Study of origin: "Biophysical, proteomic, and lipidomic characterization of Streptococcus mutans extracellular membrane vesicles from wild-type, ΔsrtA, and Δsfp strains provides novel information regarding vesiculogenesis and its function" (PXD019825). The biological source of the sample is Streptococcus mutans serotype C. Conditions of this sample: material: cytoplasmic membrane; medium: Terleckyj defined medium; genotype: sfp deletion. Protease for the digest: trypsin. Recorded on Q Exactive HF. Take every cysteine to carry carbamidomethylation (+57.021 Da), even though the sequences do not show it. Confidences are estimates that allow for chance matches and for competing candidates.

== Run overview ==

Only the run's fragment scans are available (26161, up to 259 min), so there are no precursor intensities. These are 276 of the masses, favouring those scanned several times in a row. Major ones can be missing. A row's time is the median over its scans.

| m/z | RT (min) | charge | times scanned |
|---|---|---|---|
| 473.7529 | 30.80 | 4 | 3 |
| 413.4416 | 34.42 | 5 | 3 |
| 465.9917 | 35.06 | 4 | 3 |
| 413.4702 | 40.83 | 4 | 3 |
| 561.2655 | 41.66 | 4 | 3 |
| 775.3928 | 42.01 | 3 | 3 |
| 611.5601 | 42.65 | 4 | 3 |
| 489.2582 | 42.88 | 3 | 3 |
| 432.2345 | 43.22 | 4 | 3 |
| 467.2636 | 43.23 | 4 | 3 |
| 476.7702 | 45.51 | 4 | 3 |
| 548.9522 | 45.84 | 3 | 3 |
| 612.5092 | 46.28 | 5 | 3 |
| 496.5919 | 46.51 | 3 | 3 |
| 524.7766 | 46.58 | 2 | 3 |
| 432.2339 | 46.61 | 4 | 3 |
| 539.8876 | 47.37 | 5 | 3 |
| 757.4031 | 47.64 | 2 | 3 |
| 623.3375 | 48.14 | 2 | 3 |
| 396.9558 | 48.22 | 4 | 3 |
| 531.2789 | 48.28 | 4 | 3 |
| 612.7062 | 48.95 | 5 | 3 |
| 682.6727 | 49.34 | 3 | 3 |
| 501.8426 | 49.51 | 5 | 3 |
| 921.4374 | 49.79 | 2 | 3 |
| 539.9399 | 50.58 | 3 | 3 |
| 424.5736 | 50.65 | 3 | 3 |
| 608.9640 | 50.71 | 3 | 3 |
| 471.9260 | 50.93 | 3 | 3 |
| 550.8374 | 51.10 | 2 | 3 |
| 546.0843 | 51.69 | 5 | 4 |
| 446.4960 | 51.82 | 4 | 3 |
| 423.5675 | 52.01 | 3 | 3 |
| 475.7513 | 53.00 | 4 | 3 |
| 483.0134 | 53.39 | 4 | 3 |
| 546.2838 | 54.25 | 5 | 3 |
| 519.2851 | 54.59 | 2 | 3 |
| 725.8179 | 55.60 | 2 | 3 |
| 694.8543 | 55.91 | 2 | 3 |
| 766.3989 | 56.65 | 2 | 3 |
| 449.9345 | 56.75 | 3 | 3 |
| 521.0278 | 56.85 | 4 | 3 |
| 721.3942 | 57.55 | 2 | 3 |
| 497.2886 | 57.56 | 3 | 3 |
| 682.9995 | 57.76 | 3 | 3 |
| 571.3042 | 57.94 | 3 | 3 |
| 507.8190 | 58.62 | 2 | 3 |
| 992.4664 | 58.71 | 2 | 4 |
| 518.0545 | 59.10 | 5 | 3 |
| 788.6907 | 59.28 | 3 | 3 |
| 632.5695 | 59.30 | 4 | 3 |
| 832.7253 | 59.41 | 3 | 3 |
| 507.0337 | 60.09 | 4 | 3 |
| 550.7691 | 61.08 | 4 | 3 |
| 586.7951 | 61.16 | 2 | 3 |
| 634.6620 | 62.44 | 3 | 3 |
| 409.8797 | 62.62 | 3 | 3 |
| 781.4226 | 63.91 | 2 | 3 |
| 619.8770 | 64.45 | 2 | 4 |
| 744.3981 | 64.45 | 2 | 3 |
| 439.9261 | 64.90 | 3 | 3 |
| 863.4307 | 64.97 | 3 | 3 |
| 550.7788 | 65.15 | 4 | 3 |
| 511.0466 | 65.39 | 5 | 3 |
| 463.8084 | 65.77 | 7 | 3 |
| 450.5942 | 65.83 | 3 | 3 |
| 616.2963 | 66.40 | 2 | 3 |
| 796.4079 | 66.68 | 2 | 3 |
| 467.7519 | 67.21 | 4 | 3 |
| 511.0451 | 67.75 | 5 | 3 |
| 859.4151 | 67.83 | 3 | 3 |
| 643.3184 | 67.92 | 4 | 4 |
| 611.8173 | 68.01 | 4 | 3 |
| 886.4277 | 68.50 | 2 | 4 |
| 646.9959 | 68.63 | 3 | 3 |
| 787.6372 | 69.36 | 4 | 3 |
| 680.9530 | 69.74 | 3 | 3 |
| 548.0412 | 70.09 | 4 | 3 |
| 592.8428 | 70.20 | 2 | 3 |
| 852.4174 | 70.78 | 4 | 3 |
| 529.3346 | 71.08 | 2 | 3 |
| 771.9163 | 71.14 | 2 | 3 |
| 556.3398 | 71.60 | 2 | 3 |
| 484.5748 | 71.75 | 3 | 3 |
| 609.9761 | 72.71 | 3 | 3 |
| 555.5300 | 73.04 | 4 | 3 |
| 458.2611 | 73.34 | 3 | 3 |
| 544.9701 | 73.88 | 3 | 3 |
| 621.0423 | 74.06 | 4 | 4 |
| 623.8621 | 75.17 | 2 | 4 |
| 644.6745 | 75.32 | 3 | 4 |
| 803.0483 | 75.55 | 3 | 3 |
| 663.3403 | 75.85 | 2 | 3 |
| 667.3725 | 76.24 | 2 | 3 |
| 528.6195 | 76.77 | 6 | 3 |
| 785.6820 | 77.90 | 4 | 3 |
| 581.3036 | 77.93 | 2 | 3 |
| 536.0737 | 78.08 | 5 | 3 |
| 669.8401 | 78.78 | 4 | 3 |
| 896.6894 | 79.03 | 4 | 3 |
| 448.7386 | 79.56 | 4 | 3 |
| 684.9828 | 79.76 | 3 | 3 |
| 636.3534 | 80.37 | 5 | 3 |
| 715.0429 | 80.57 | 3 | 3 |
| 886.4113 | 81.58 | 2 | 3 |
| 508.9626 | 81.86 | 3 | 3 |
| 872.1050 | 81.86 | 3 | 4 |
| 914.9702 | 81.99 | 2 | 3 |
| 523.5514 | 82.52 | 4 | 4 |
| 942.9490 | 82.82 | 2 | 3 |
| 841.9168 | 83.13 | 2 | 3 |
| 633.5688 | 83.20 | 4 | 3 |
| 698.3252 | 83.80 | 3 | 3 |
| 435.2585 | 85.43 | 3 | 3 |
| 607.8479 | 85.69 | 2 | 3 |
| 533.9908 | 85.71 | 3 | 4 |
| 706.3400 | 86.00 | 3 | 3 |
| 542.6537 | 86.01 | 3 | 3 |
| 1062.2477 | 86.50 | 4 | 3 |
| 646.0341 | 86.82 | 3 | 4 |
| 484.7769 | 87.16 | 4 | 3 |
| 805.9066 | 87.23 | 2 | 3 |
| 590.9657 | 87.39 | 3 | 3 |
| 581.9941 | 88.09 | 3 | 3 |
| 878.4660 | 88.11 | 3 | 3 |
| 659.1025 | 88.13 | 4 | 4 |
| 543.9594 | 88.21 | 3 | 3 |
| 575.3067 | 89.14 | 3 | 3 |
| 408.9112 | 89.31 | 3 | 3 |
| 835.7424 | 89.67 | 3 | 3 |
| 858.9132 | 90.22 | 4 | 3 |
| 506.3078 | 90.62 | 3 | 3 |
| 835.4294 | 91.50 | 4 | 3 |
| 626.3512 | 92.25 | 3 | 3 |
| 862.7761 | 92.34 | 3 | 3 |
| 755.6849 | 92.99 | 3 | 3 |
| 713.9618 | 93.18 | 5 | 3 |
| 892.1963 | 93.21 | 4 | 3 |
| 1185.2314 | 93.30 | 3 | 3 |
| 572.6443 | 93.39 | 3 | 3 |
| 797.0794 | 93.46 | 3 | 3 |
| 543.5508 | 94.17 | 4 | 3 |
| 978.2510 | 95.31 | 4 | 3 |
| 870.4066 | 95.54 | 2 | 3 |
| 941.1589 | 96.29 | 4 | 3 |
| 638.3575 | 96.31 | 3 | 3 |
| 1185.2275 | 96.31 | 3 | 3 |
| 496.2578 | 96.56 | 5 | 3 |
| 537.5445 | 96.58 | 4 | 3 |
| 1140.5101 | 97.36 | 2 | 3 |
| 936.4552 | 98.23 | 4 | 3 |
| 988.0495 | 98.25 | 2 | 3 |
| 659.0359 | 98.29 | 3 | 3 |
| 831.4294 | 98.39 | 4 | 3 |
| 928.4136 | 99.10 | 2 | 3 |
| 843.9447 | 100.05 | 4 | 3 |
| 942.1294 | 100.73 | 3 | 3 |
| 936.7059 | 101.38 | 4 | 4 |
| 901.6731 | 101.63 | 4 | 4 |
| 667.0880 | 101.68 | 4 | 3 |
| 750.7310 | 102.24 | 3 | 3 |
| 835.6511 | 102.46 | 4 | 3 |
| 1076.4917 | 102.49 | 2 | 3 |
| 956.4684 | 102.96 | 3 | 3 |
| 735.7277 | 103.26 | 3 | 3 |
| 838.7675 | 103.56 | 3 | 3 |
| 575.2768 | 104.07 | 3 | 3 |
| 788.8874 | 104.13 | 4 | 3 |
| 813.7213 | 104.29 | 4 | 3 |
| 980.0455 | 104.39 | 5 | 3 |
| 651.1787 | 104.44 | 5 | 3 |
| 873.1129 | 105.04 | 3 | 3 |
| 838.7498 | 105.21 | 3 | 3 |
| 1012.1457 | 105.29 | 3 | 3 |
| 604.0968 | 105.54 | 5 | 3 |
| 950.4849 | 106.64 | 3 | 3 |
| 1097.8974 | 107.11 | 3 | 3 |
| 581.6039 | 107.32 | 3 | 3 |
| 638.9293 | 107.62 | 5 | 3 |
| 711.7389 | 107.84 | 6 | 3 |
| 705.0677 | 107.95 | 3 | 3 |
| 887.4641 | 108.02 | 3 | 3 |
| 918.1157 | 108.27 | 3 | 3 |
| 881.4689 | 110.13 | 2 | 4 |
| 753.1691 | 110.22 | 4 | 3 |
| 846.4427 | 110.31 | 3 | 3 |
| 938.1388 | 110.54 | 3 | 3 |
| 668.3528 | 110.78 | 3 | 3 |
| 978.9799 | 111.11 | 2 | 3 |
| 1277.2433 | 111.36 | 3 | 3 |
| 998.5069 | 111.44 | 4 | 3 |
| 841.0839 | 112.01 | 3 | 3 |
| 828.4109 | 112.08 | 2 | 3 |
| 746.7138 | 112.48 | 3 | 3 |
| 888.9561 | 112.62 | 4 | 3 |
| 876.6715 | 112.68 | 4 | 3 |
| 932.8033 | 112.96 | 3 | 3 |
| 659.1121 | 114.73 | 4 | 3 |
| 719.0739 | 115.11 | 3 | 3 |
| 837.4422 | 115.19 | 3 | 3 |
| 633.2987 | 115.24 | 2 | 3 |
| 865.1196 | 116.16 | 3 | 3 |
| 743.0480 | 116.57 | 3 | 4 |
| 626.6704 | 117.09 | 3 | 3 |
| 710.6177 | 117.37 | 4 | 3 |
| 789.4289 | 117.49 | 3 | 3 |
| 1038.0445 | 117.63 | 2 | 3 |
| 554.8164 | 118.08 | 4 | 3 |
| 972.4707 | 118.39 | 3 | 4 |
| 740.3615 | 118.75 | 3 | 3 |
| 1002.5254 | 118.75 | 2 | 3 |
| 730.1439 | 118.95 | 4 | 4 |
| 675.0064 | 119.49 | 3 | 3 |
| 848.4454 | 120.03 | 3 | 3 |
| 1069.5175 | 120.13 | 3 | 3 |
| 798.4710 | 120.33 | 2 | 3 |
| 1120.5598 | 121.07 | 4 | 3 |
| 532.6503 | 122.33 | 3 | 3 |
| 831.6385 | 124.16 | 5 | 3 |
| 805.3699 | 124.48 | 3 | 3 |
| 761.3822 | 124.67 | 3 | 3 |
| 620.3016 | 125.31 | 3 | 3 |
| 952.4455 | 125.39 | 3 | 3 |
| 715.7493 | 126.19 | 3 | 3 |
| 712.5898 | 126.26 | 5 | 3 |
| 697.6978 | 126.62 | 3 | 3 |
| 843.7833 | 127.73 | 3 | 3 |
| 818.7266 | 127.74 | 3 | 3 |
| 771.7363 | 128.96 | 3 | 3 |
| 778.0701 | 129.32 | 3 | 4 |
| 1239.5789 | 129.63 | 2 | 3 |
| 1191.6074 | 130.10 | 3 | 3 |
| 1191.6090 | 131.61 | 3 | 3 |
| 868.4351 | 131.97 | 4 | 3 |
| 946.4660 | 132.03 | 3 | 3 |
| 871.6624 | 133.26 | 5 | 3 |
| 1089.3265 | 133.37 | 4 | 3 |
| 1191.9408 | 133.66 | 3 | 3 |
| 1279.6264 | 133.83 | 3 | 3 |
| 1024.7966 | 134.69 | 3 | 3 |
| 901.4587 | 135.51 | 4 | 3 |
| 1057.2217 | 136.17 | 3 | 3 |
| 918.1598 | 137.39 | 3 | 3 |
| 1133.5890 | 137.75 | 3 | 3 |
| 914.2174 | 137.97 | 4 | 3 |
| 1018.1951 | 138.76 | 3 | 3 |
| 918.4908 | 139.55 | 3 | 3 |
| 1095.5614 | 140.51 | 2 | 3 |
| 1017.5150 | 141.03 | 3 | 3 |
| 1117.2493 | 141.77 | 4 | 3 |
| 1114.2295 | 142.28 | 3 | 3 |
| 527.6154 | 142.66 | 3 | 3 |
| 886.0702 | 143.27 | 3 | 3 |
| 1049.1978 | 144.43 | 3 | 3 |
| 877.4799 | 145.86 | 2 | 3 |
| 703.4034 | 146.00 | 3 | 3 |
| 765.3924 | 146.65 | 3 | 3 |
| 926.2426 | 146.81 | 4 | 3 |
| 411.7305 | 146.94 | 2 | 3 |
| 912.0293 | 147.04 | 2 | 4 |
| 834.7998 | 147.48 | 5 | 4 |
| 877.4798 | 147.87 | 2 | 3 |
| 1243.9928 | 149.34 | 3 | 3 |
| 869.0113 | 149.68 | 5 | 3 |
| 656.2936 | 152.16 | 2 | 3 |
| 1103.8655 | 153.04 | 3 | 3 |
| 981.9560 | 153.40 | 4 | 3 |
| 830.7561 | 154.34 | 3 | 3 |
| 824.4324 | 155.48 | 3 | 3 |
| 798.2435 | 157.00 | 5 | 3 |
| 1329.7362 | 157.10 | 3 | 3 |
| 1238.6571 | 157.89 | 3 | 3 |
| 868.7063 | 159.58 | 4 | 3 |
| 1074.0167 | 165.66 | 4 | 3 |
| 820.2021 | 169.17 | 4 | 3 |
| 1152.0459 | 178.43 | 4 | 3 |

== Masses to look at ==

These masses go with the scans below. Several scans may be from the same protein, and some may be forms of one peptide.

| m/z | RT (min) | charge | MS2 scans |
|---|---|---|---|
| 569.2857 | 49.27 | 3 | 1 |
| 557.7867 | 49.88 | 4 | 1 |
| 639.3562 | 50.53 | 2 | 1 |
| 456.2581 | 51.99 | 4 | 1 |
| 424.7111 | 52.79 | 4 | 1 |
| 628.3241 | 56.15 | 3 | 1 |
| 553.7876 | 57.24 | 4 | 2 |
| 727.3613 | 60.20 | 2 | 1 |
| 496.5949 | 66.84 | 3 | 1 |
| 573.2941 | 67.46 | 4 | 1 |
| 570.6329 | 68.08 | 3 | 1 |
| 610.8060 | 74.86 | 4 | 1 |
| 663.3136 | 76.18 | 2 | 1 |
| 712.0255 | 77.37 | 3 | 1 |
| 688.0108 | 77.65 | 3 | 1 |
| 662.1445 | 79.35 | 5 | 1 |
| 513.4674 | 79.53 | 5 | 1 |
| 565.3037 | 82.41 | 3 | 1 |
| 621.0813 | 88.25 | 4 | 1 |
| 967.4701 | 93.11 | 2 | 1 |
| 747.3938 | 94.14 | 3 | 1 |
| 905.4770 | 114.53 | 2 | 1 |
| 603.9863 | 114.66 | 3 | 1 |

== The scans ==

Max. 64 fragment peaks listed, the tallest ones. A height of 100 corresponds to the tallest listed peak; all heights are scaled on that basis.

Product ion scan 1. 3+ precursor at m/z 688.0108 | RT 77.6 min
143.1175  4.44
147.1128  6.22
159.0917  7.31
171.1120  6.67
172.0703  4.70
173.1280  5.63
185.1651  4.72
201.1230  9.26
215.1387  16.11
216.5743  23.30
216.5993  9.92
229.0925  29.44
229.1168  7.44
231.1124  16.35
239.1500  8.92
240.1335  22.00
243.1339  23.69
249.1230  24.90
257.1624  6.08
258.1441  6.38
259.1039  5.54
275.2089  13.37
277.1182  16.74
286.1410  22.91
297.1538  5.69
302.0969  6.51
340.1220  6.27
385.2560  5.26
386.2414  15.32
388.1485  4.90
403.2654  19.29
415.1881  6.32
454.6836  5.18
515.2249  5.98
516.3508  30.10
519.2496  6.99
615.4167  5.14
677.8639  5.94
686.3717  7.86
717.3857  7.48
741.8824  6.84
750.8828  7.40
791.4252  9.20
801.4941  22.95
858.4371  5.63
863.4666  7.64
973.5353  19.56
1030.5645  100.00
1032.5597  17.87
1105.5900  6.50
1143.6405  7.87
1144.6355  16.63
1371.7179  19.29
Top hit: GDIEFEGGNIGGDWVIQKK (prob. 99%)
Fragment matches: IG-CO internal = 143.12 | y1 = 147.11 | imm. W = 159.09 | IG internal = 171.11 | GN internal = 172.07 | DI-CO internal = 201.12 | IE-CO internal = 215.14 | GGN internal = 229.09 | DI internal = 229.12 | IE internal = 243.13 | EF-CO internal = 249.12 | QK internal = 257.16 | a3 = 258.14 | y2 = 275.21 | EF internal = 277.12 | b3 = 286.14 | y3-H2O = 385.26 | y3-NH3 = 386.24 | y3 = 403.27 | b4 = 415.19 | y4 = 516.35 | y5 = 615.42 | y13-NH3++ = 677.86 | y13++ = 686.37 | y14-H2O++ = 741.88 | y14++ = 750.88 | y6 = 801.49 | y8 = 973.54 | y9 = 1030.56 | y10 = 1143.64 | y13 = 1371.72

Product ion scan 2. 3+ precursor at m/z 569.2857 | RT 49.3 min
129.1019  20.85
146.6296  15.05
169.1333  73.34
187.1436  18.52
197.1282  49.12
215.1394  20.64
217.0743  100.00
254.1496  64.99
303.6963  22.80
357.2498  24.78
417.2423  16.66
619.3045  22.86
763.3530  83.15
Top hit: LTGIPVSQM(+15.99)GSSDIER (prob. 90%)
Fragment matches: a2 = 187.14 | b2-H2O = 197.13 | b2 = 215.14 | b3-H2O = 254.15 | y3 = 417.24 | y5 = 619.30 | y7 = 763.35

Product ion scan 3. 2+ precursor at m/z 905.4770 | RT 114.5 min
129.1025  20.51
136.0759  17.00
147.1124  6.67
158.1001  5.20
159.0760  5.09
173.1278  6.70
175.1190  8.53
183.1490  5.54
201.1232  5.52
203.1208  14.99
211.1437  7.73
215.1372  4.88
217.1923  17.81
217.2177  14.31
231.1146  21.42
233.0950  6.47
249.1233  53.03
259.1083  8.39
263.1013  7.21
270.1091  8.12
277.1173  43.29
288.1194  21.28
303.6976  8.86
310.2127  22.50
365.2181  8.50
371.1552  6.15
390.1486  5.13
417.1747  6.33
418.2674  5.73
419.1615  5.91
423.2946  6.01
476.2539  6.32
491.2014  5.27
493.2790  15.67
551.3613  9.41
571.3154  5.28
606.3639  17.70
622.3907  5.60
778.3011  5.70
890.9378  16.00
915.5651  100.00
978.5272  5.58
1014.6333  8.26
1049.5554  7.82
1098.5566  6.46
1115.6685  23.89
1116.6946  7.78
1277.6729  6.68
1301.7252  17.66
Top hit: EFMTGETVPIVLQAFK (prob. 99%)
Fragment matches: y1-H2O = 129.10 | y1 = 147.11 | TG internal = 159.08 | TV-CO internal = 173.13 | PI-CO internal = 183.15 | TV internal = 201.12 | PI internal = 211.14 | MT internal = 233.10 | a2 = 249.12 | b2-H2O = 259.11 | TGE-H2O internal = 270.11 | b2 = 277.12 | TGE internal = 288.12 | VPI internal = 310.21 | y3 = 365.22 | b3-H2O = 390.15 | MTGE internal = 419.16 | PIVL internal = 423.29 | y4-NH3 = 476.25 | b4-H2O = 491.20 | y4 = 493.28 | y5 = 606.36 | PIVLQA internal = 622.39 | b7-H2O = 778.30 | y8 = 915.57 | y9 = 1014.63 | y10 = 1115.67

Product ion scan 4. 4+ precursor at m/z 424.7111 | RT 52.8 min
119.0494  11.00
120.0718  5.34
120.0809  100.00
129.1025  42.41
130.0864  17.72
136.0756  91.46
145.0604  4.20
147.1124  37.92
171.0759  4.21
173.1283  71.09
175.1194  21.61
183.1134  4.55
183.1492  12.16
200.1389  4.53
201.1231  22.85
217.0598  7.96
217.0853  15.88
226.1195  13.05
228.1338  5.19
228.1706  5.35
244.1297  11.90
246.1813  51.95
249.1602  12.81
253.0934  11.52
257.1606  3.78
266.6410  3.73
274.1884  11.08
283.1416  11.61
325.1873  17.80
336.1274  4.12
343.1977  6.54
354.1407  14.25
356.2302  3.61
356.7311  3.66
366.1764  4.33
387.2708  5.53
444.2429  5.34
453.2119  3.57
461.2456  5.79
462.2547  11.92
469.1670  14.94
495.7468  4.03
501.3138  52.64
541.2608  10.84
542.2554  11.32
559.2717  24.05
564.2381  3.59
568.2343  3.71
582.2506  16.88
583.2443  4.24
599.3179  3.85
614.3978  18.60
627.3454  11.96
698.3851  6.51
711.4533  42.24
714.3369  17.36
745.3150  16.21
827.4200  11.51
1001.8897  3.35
Top hit: DKVTDFYLDHTDVK (prob. 99%)
Fragment matches: imm. F = 120.08 | y1-H2O = 129.10 | y1-NH3 = 130.09 | imm. Y = 136.08 | y1 = 147.11 | VT-CO internal = 173.13 | VT-H2O internal = 183.11 | VT internal = 201.12 | b2-H2O = 226.12 | y2-H2O = 228.17 | b2 = 244.13 | y2 = 246.18 | DH internal = 253.09 | b3-H2O = 325.19 | DHT-H2O internal = 336.13 | b3 = 343.20 | DHT internal = 354.14 | LDH internal = 366.18 | b4 = 444.24 | y4 = 462.25 | DHTD internal = 469.17 | y8++ = 495.75 | b5-H2O = 541.26 | b5 = 559.27 | y5 = 599.32 | y6 = 714.34 | y7 = 827.42

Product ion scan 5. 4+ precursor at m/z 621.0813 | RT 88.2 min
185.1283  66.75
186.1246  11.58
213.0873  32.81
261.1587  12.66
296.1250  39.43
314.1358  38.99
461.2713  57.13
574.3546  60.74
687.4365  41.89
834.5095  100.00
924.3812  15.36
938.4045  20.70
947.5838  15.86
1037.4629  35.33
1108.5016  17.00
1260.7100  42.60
Top hit: IAVSGEMHGPELPDTIFLLGKEK (prob. 90%)
Fragment matches: b2 = 185.13 | GK internal = 186.12 | PD internal = 213.09 | IF internal = 261.16 | PDT-H2O internal = 296.13 | PDT internal = 314.14 | y4 = 461.27 | y5 = 574.35 | y6 = 687.44 | y7 = 834.51 | y8 = 947.58 | b11 = 1108.50 | y11 = 1260.71

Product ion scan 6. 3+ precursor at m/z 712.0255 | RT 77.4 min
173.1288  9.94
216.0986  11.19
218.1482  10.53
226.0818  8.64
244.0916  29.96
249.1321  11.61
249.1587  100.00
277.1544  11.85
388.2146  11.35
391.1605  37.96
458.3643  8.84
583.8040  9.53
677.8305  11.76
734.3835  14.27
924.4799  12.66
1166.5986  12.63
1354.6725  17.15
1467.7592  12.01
Top hit: YINEFLGMSADEKAAYIAK (prob. 90%)
Fragment matches: NE-CO internal = 216.10 | y2 = 218.15 | NE-H2O internal = 226.08 | NE internal = 244.09 | a2 = 249.16 | b2 = 277.15 | NEF internal = 391.16 | y11++ = 583.80 | y13++ = 677.83 | y14++ = 734.38 | y11 = 1166.60 | y13 = 1354.67 | y14 = 1467.76

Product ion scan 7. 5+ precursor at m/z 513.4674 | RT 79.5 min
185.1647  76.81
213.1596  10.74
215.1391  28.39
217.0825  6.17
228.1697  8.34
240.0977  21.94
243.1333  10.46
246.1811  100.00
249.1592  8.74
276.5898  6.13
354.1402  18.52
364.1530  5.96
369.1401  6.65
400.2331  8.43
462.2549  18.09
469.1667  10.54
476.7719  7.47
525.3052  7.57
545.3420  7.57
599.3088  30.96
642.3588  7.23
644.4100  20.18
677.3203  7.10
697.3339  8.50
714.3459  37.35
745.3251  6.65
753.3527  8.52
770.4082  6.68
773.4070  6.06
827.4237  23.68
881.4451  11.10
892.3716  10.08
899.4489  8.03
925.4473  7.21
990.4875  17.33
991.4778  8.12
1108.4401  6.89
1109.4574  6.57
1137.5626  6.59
Against scan 4, the neutral mass is about 867.49 Da heavier. Shared peaks include scan 4's y2, y4, y6 and y7.
Top hit: VIEQEIRDKVTDFYLDHTDVK (prob. 90%)
Fragment matches: a2 = 185.16 | b2 = 213.16 | IE-CO internal = 215.14 | TD internal = 217.08 | y2-H2O = 228.17 | IE internal = 243.13 | y2 = 246.18 | DHT internal = 354.14 | TDF internal = 364.15 | RDK internal = 400.23 | y4 = 462.25 | DHTD internal = 469.17 | b5 = 599.31 | y11++ = 677.32 | y6 = 714.35 | y7 = 827.42 | y8 = 990.49 | y9 = 1137.56

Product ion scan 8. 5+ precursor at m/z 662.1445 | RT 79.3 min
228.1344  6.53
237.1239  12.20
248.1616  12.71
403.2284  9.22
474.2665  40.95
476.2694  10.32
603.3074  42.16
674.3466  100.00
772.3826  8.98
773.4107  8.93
Top hit: IDKLQAQIDNHTEGQKVTATINDVAEAVER (prob. 60%)
Fragment matches: IN internal = 228.13 | y3 = 403.23 | y4 = 474.27 | y5 = 603.31 | y6 = 674.35 | y7 = 773.41

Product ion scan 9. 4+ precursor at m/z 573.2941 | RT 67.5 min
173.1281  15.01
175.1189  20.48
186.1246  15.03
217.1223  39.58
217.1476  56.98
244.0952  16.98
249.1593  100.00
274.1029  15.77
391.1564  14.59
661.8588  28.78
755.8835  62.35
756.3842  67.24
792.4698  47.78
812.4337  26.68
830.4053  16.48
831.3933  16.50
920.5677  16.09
Against scan 6, this peptide measures about 156.09 Da heavier. Moved by the same mass, divided by the ion's charge: scan 6's y11++ to 661.86 (y12++ here), y13++ to 755.88 (y14++ here), y14++ to 812.43 (y15++ here).
Top hit: YINEFLGMSADEKAAYIAKR (prob. 90%)
Fragment matches: y1 = 175.12 | NE internal = 244.10 | a2 = 249.16 | SAD internal = 274.10 | y12++ = 661.86 | y14++ = 755.88 | y14++ M+1 = 756.38 | y7 = 792.47 | y15++ = 812.43 | y8 = 920.57

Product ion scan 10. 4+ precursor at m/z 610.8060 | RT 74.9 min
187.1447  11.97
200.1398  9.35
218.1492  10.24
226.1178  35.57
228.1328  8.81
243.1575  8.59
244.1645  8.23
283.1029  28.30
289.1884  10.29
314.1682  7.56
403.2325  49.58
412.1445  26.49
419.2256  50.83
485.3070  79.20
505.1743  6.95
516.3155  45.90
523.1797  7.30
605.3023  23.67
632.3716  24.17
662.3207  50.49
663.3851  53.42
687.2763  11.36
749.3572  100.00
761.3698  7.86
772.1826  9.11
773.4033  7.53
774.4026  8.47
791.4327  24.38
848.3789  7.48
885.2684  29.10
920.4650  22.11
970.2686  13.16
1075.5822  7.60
Top hit: AKLEAMSDEDFKSENIFPQIK (prob. 90%)
Fragment matches: b2 = 200.14 | y4++ = 243.16 | y4 = 485.31 | y5 = 632.37 | b15++ = 848.38 | y9 = 1075.58

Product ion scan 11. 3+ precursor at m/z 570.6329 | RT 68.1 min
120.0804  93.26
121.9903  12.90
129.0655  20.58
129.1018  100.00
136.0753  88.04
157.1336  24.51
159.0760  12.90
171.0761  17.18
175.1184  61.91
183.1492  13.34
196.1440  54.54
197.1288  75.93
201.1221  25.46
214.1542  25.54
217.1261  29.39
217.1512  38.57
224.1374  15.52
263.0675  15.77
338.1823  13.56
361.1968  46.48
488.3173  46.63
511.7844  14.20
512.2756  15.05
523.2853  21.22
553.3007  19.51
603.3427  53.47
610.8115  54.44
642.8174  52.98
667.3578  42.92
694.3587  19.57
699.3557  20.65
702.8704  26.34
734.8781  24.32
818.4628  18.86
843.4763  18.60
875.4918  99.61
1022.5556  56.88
Top hit: QLALDM(+15.99)FGSKDSIIR (prob. 99%)
Fragment matches: imm. F = 120.08 | y1 = 175.12 | SI internal = 201.12 | a2 = 214.15 | b2-H2O = 224.14 | DM(+15.99) internal = 263.07 | y4 = 488.32 | y9++ = 511.78 | b5-H2O = 523.29 | y5 = 603.34 | y11-CH4SO++ = 610.81 | y11++ = 642.82 | y12-CH4SO++ = 667.36 | y12++ = 699.36 | y13-CH4SO++ = 702.87 | y13++ = 734.88 | y7 = 818.46 | y8 = 875.49 | y9 = 1022.56

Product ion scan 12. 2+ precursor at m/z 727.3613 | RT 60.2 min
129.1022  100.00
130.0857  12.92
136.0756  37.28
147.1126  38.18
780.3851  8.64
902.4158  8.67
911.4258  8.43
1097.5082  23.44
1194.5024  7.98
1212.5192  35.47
Top hit: KLDWMNNEYIK (prob. 99%)
Fragment matches: y1-H2O = 129.10 | y1-NH3 = 130.09 | imm. Y = 136.08 | y1 = 147.11 | y6 = 780.39 | b7 = 902.42 | y7 = 911.43 | y8 = 1097.51 | y9 = 1212.52

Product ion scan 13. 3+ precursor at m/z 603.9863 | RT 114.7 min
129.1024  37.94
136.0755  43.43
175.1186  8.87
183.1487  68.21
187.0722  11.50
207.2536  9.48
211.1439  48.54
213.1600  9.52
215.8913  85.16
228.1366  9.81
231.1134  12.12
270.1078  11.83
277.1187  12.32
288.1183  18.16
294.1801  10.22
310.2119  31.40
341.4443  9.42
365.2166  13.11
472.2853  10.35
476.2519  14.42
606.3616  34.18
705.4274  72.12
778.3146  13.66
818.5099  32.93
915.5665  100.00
Same neutral mass as scan 3, in a different charge state and at about the same time. The peaks in common include scan 3's b2, y3, y5 and y8.
Top hit: EFMTGETVPIVLQAFK (prob. 90%)
Fragment matches: y1-H2O = 129.10 | PI-CO internal = 183.15 | GE internal = 187.07 | PI internal = 211.14 | IV internal = 213.16 | TGE-H2O internal = 270.11 | b2 = 277.12 | TGE internal = 288.12 | y2 = 294.18 | VPI internal = 310.21 | y3 = 365.22 | y4-NH3 = 476.25 | y5 = 606.36 | y6 = 705.43 | b7-H2O = 778.31 | y7 = 818.51 | y8 = 915.57

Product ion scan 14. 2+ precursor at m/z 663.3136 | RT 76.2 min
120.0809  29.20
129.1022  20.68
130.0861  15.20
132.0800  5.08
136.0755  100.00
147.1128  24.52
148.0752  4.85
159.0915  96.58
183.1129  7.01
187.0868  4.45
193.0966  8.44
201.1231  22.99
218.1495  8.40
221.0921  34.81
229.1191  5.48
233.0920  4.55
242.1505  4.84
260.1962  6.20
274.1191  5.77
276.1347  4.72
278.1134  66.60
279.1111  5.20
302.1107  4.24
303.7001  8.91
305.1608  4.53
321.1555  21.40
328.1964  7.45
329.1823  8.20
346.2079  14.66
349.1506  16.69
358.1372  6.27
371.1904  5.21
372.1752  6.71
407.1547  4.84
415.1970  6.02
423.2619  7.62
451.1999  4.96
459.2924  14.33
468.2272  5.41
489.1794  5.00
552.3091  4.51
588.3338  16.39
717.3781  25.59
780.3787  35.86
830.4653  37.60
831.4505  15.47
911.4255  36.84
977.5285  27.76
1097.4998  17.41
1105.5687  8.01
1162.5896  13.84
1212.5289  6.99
Against scan 12, this peptide measures about 128.10 Da lighter. The peaks in common include scan 12's y1, y6, y7, y8 and y9.
Top hit: LDWMNNEYIK (prob. 99%)
Fragment matches: y1-H2O = 129.10 | y1-NH3 = 130.09 | imm. Y = 136.08 | y1 = 147.11 | imm. W = 159.09 | a2 = 201.12 | b2 = 229.12 | y2 = 260.20 | DW-CO internal = 274.12 | DW internal = 302.11 | NNE internal = 358.14 | NEY internal = 407.15 | b3 = 415.20 | y3 = 423.26 | y4 = 552.31 | y6 = 780.38 | y7 = 911.43 | y8 = 1097.50 | y9 = 1212.53
Apparently also in the isolation window: YGGAFLEELQAK/2 at m/z 663.34, with y2 = 218.15 | b2 = 221.09 | b3 = 278.11 | y3 = 346.21 | b4 = 349.15 | y4 = 459.29 | y5 = 588.33 | y6 = 717.38 | y7 = 830.47 | y8 = 977.53

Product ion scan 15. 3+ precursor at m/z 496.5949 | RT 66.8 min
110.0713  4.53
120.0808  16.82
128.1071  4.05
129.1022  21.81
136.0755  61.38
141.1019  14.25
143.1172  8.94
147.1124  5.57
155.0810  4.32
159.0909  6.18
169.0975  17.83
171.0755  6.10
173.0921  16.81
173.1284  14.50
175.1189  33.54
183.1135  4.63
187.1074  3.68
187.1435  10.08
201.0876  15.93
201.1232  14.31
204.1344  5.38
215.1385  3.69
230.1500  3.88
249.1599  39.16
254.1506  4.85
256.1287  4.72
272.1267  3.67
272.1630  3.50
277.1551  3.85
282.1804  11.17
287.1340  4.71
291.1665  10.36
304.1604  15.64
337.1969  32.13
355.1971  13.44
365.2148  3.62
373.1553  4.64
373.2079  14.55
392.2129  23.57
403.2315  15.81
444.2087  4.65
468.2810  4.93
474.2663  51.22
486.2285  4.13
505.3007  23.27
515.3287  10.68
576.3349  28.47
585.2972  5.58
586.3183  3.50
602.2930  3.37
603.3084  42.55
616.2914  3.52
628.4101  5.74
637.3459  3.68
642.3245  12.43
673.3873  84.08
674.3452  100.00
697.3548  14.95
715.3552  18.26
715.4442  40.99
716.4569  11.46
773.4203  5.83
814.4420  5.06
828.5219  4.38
Top hit: VTATINDVAEAVER (prob. 99%)
Fragment matches: a2 = 173.13 | y1 = 175.12 | b2-H2O = 183.11 | b2 = 201.12 | b3-H2O = 254.15 | b3 = 272.16 | y2-NH3 = 287.13 | y2 = 304.16 | b4-H2O = 355.20 | b4 = 373.21 | y3 = 403.23 | TIND internal = 444.21 | b5-H2O = 468.28 | y4 = 474.27 | y5-H2O = 585.30 | y5 = 603.31 | y6 = 674.35 | b7-H2O = 697.35 | b7 = 715.36 | y7 = 773.42 | b8 = 814.44

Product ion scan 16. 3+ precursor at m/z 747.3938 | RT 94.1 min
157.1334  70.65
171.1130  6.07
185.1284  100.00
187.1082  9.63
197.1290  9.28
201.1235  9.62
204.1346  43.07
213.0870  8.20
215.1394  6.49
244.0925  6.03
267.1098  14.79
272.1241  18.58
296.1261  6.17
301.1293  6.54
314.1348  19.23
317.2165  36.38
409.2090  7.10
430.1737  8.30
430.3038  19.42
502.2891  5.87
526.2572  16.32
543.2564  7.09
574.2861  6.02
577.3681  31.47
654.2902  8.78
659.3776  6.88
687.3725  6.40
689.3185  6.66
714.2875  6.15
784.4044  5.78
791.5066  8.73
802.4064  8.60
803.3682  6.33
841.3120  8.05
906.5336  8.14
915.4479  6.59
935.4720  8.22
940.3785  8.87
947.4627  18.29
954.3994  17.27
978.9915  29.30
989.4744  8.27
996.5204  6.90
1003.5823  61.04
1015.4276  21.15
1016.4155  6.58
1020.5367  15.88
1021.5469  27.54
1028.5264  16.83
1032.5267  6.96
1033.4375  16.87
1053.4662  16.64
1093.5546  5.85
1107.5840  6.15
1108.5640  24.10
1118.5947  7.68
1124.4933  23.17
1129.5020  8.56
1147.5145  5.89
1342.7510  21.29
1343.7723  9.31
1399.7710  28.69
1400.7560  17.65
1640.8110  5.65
Top hit: IAVSGEM(+15.99)HGPELPDTIFLLGK (prob. 99%)
Fragment matches: a2 = 157.13 | AV internal = 171.11 | b2 = 185.13 | y2-NH3 = 187.11 | TI-H2O internal = 197.13 | y2 = 204.13 | PD internal = 213.09 | TI internal = 215.14 | PDT-H2O internal = 296.13 | PDT internal = 314.13 | y3 = 317.22 | y4 = 430.30 | y9++ = 502.29 | PDTIF internal = 574.29 | y5 = 577.37 | PDTIFL internal = 687.37 | y7 = 791.51 | y8 = 906.53 | y17++ = 935.47 | y18++ = 978.99 | y19-CH4SO++ = 996.52 | y9 = 1003.58 | y19++ = 1028.53 | b11 = 1124.49 | y12 = 1342.75 | y13 = 1399.77

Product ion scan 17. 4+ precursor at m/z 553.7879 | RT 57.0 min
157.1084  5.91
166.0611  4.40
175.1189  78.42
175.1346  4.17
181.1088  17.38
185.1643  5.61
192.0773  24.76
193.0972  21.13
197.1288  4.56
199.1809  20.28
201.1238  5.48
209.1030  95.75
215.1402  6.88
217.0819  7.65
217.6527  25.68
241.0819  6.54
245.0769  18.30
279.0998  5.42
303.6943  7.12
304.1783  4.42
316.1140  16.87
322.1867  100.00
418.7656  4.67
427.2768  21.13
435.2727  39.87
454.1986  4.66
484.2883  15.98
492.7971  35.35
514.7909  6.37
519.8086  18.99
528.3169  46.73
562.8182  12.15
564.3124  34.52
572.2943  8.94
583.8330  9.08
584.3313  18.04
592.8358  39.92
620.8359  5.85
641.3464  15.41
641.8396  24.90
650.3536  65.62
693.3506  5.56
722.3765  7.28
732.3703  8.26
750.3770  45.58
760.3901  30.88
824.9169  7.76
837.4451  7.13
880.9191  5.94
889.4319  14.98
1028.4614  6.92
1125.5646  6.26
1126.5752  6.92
Top hit: AHLIEEGYDEAMGVRPLRR (prob. 99%)
Fragment matches: y1-H2O = 157.11 | y1 = 175.12 | a2 = 181.11 | b2 = 209.10 | DE-CO internal = 217.08 | DE internal = 245.08 | b3-H2O = 304.18 | EEG internal = 316.11 | b3 = 322.19 | y7-NH3++ = 418.77 | y7++ = 427.28 | b4 = 435.27 | y8-NH3++ = 484.29 | y8++ = 492.80 | y9-NH3++ = 519.81 | y9++ = 528.32 | b5 = 564.31 | y10-H2O++ = 583.83 | y10-NH3++ = 584.33 | y10++ = 592.84 | y11-H2O++ = 641.35 | y11-NH3++ = 641.84 | y11++ = 650.35 | b6 = 693.35 | b7-H2O = 732.37 | b7 = 750.38 | y13++ = 760.39 | y14++ = 824.92 | y15-NH3++ = 880.92 | y15++ = 889.43 | b9 = 1028.46

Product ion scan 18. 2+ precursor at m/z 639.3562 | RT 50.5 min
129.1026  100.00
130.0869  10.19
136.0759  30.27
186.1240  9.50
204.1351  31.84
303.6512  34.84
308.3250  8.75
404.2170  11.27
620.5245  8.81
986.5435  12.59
Top hit: KYIDQLLAEGK (prob. 90%)
Fragment matches: y1-H2O = 129.10 | y1-NH3 = 130.09 | imm. Y = 136.08 | y2-H2O = 186.12 | y2 = 204.14 | y4 = 404.22 | y9 = 986.54

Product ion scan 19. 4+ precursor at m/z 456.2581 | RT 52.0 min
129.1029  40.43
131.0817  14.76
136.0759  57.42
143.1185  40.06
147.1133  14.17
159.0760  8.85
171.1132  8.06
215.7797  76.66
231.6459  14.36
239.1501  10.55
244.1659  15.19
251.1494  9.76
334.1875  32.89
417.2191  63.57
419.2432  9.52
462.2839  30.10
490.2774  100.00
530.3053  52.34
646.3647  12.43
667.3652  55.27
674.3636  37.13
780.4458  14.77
Top hit: VRYAPSPTGLLHIGNAR (prob. 90%)
Fragment matches: TG-CO internal = 131.08 | imm. Y = 136.08 | GL-CO internal = 143.12 | TG internal = 159.08 | GL internal = 171.11 | b2-NH3 = 239.15 | LH internal = 251.15 | y6++ = 334.19 | y4 = 417.22 | b3 = 419.24 | a4 = 462.28 | b4 = 490.28 | y5 = 530.31 | a6 = 646.36 | y6 = 667.37 | b6 = 674.36 | y7 = 780.45

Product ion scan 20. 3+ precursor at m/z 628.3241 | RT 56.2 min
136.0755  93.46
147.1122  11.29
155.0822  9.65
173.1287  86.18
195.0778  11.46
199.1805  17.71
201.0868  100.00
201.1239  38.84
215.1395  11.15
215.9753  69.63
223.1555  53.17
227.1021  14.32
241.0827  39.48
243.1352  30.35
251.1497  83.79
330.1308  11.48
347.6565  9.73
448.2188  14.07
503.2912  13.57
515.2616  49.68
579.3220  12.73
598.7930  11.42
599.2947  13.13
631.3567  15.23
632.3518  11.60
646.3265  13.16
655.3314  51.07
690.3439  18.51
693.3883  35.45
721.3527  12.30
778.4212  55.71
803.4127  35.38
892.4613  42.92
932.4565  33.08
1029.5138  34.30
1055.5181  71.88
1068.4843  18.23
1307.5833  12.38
Top hit: HLKAEMQDDKLIIEEA (prob. 90%)
Fragment matches: y2-H2O = 201.09 | a2 = 223.16 | b2 = 251.15 | y3-H2O = 330.13 | b5 = 579.32 | b10++ = 598.79 | b10++ M+1 = 599.29 | b11-H2O++ = 646.33 | b11++ = 655.33 | b9 = 1068.48

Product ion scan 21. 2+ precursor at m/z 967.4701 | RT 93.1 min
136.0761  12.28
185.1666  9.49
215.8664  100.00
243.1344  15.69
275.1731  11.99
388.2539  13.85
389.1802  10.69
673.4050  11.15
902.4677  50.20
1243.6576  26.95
Against scan 1, this peptide measures about 128.08 Da lighter. Moved by the same mass: that scan's y3 to 275.17 (y2 here), y6 to 673.41 (y5 here), y9 to 902.47 (y8 here), y13 to 1243.66 (y12 here).
Top hit: GDIEFEGGNIGGDWVIQK (prob. 90%)
Fragment matches: IE internal = 243.13 | y2 = 275.17 | y3 = 388.25 | y5 = 673.41 | y8 = 902.47 | y12 = 1243.66

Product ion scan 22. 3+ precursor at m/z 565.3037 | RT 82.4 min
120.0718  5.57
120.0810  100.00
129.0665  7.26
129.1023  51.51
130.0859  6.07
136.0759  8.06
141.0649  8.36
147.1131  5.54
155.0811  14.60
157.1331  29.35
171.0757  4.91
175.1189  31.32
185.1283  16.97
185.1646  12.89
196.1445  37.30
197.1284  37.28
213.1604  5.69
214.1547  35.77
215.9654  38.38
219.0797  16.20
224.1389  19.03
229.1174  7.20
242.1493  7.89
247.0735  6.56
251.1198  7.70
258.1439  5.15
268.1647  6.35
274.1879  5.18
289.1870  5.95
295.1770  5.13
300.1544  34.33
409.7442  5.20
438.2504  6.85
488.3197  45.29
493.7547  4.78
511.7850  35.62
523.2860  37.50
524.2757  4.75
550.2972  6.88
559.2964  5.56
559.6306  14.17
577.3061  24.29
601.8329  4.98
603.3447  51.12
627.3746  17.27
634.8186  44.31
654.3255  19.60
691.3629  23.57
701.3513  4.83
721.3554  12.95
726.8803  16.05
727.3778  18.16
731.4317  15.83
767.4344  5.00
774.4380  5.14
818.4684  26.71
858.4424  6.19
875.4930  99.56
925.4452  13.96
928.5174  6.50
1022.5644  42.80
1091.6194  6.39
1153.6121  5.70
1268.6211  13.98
Compared with scan 11, this peptide measures about 15.99 Da lighter. Recurring here: scan 11's y1, y4, y5, y7, y8, y9 and y9++. Moved by the same mass, divided by the ion's charge: scan 11's y11++ to 634.82, y12++ to 691.36, y13++ to 726.88.
Top hit: QLALDMFGSKDSIIR (prob. 99%)
Fragment matches: imm. F = 120.08 | LA-CO internal = 157.13 | y1 = 175.12 | LA internal = 185.13 | a2 = 214.15 | DM-CO internal = 219.08 | b2-H2O = 224.14 | LD internal = 229.12 | b2 = 242.15 | DM internal = 247.07 | b3-H2O = 295.18 | ALD internal = 300.15 | y7++ = 409.74 | y8++ = 438.25 | y4 = 488.32 | y9++ = 511.79 | b5-H2O = 523.29 | b5-NH3 = 524.28 | parent-H2O+++ = 559.30 | parent-NH3+++ = 559.63 | y10++ = 577.31 | y5 = 603.34 | y11++ = 634.82 | b6-H2O = 654.33 | y12++ = 691.36 | y13++ = 726.88 | y13++ M+1 = 727.38 | y6 = 731.43 | y7 = 818.47 | y8 = 875.49 | y9 = 1022.56 | y10 = 1153.61 | y11 = 1268.62

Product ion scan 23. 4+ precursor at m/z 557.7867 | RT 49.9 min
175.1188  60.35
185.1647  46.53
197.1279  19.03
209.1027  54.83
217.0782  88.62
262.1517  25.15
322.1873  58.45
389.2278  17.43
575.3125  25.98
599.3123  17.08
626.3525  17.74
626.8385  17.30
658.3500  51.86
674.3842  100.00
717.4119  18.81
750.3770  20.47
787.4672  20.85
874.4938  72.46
Compared with scan 17, the neutral mass is about 16.00 Da heavier. The peaks in common include that scan's b2, b3, b7 and y1. Shifted by that mass, divided by the ion's charge: that scan's y11++ to 658.35.
Top hit: AHLIEEGYDEAM(+15.99)GVRPLRR (prob. 90%)
Fragment matches: y1 = 175.12 | b2 = 209.10 | b3 = 322.19 | y11-CH4SO++ = 626.35 | y11++ = 658.35 | b7 = 750.38

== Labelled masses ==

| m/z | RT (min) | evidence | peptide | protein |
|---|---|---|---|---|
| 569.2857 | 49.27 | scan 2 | LTGIPVSQM(+15.99)GSSDIER | clp |
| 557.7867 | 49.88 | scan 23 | AHLIEEGYDEAM(+15.99)GVRPLRR | clp |
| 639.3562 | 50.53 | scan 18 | KYIDQLLAEGK | gltX |
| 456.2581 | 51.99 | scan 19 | VRYAPSPTGLLHIGNAR | gltX |
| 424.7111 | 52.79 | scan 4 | DKVTDFYLDHTDVK | clp |
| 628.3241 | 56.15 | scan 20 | HLKAEMQDDKLIIEEA | clp |
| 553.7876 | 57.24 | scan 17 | AHLIEEGYDEAMGVRPLRR | clp |
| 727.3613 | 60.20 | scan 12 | KLDWMNNEYIK | gltX |
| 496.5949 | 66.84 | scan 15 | VTATINDVAEAVER | clp |
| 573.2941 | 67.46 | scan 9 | YINEFLGMSADEKAAYIAKR | gltX |
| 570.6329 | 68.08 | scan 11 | QLALDM(+15.99)FGSKDSIIR | clp |
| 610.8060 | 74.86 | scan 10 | AKLEAMSDEDFKSENIFPQIK | gltX |
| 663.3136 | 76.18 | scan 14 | LDWMNNEYIK | gltX |
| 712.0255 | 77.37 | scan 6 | YINEFLGMSADEKAAYIAK | gltX |
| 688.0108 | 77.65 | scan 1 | GDIEFEGGNIGGDWVIQKK | gltX |
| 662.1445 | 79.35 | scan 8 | IDKLQAQIDNHTEGQKVTATINDVAEAVER (uncertain) | clp, if the peptide is right |
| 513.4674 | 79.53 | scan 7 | VIEQEIRDKVTDFYLDHTDVK | clp |
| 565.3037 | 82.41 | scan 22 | QLALDMFGSKDSIIR | clp |
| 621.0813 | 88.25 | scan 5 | IAVSGEMHGPELPDTIFLLGKEK | gltX |
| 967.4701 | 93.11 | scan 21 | GDIEFEGGNIGGDWVIQK | gltX |
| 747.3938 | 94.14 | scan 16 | IAVSGEM(+15.99)HGPELPDTIFLLGK | gltX |
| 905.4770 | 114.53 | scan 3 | EFMTGETVPIVLQAFK | a variant or close relative of gltX |
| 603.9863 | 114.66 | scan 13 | EFMTGETVPIVLQAFK | a variant or close relative of gltX |

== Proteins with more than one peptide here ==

- Scans 1, 3, 5, 6, 9, 10, 12, 13, 14, 16, 18, 19 and 21: 12 peptides of Glutamate--tRNA ligase (gltX, Q8DVX9) or of its close relatives.
- Scans 2, 4, 7, 11, 15, 17, 20, 22 and 23: 7 peptides of Clp-like ATP-dependent protease, ATP-binding subunit (clp, Q8DUH3). These scans cover residues 377-406, 465-479 and 646-701 of its 701 residues. Scan 8 may belong here too.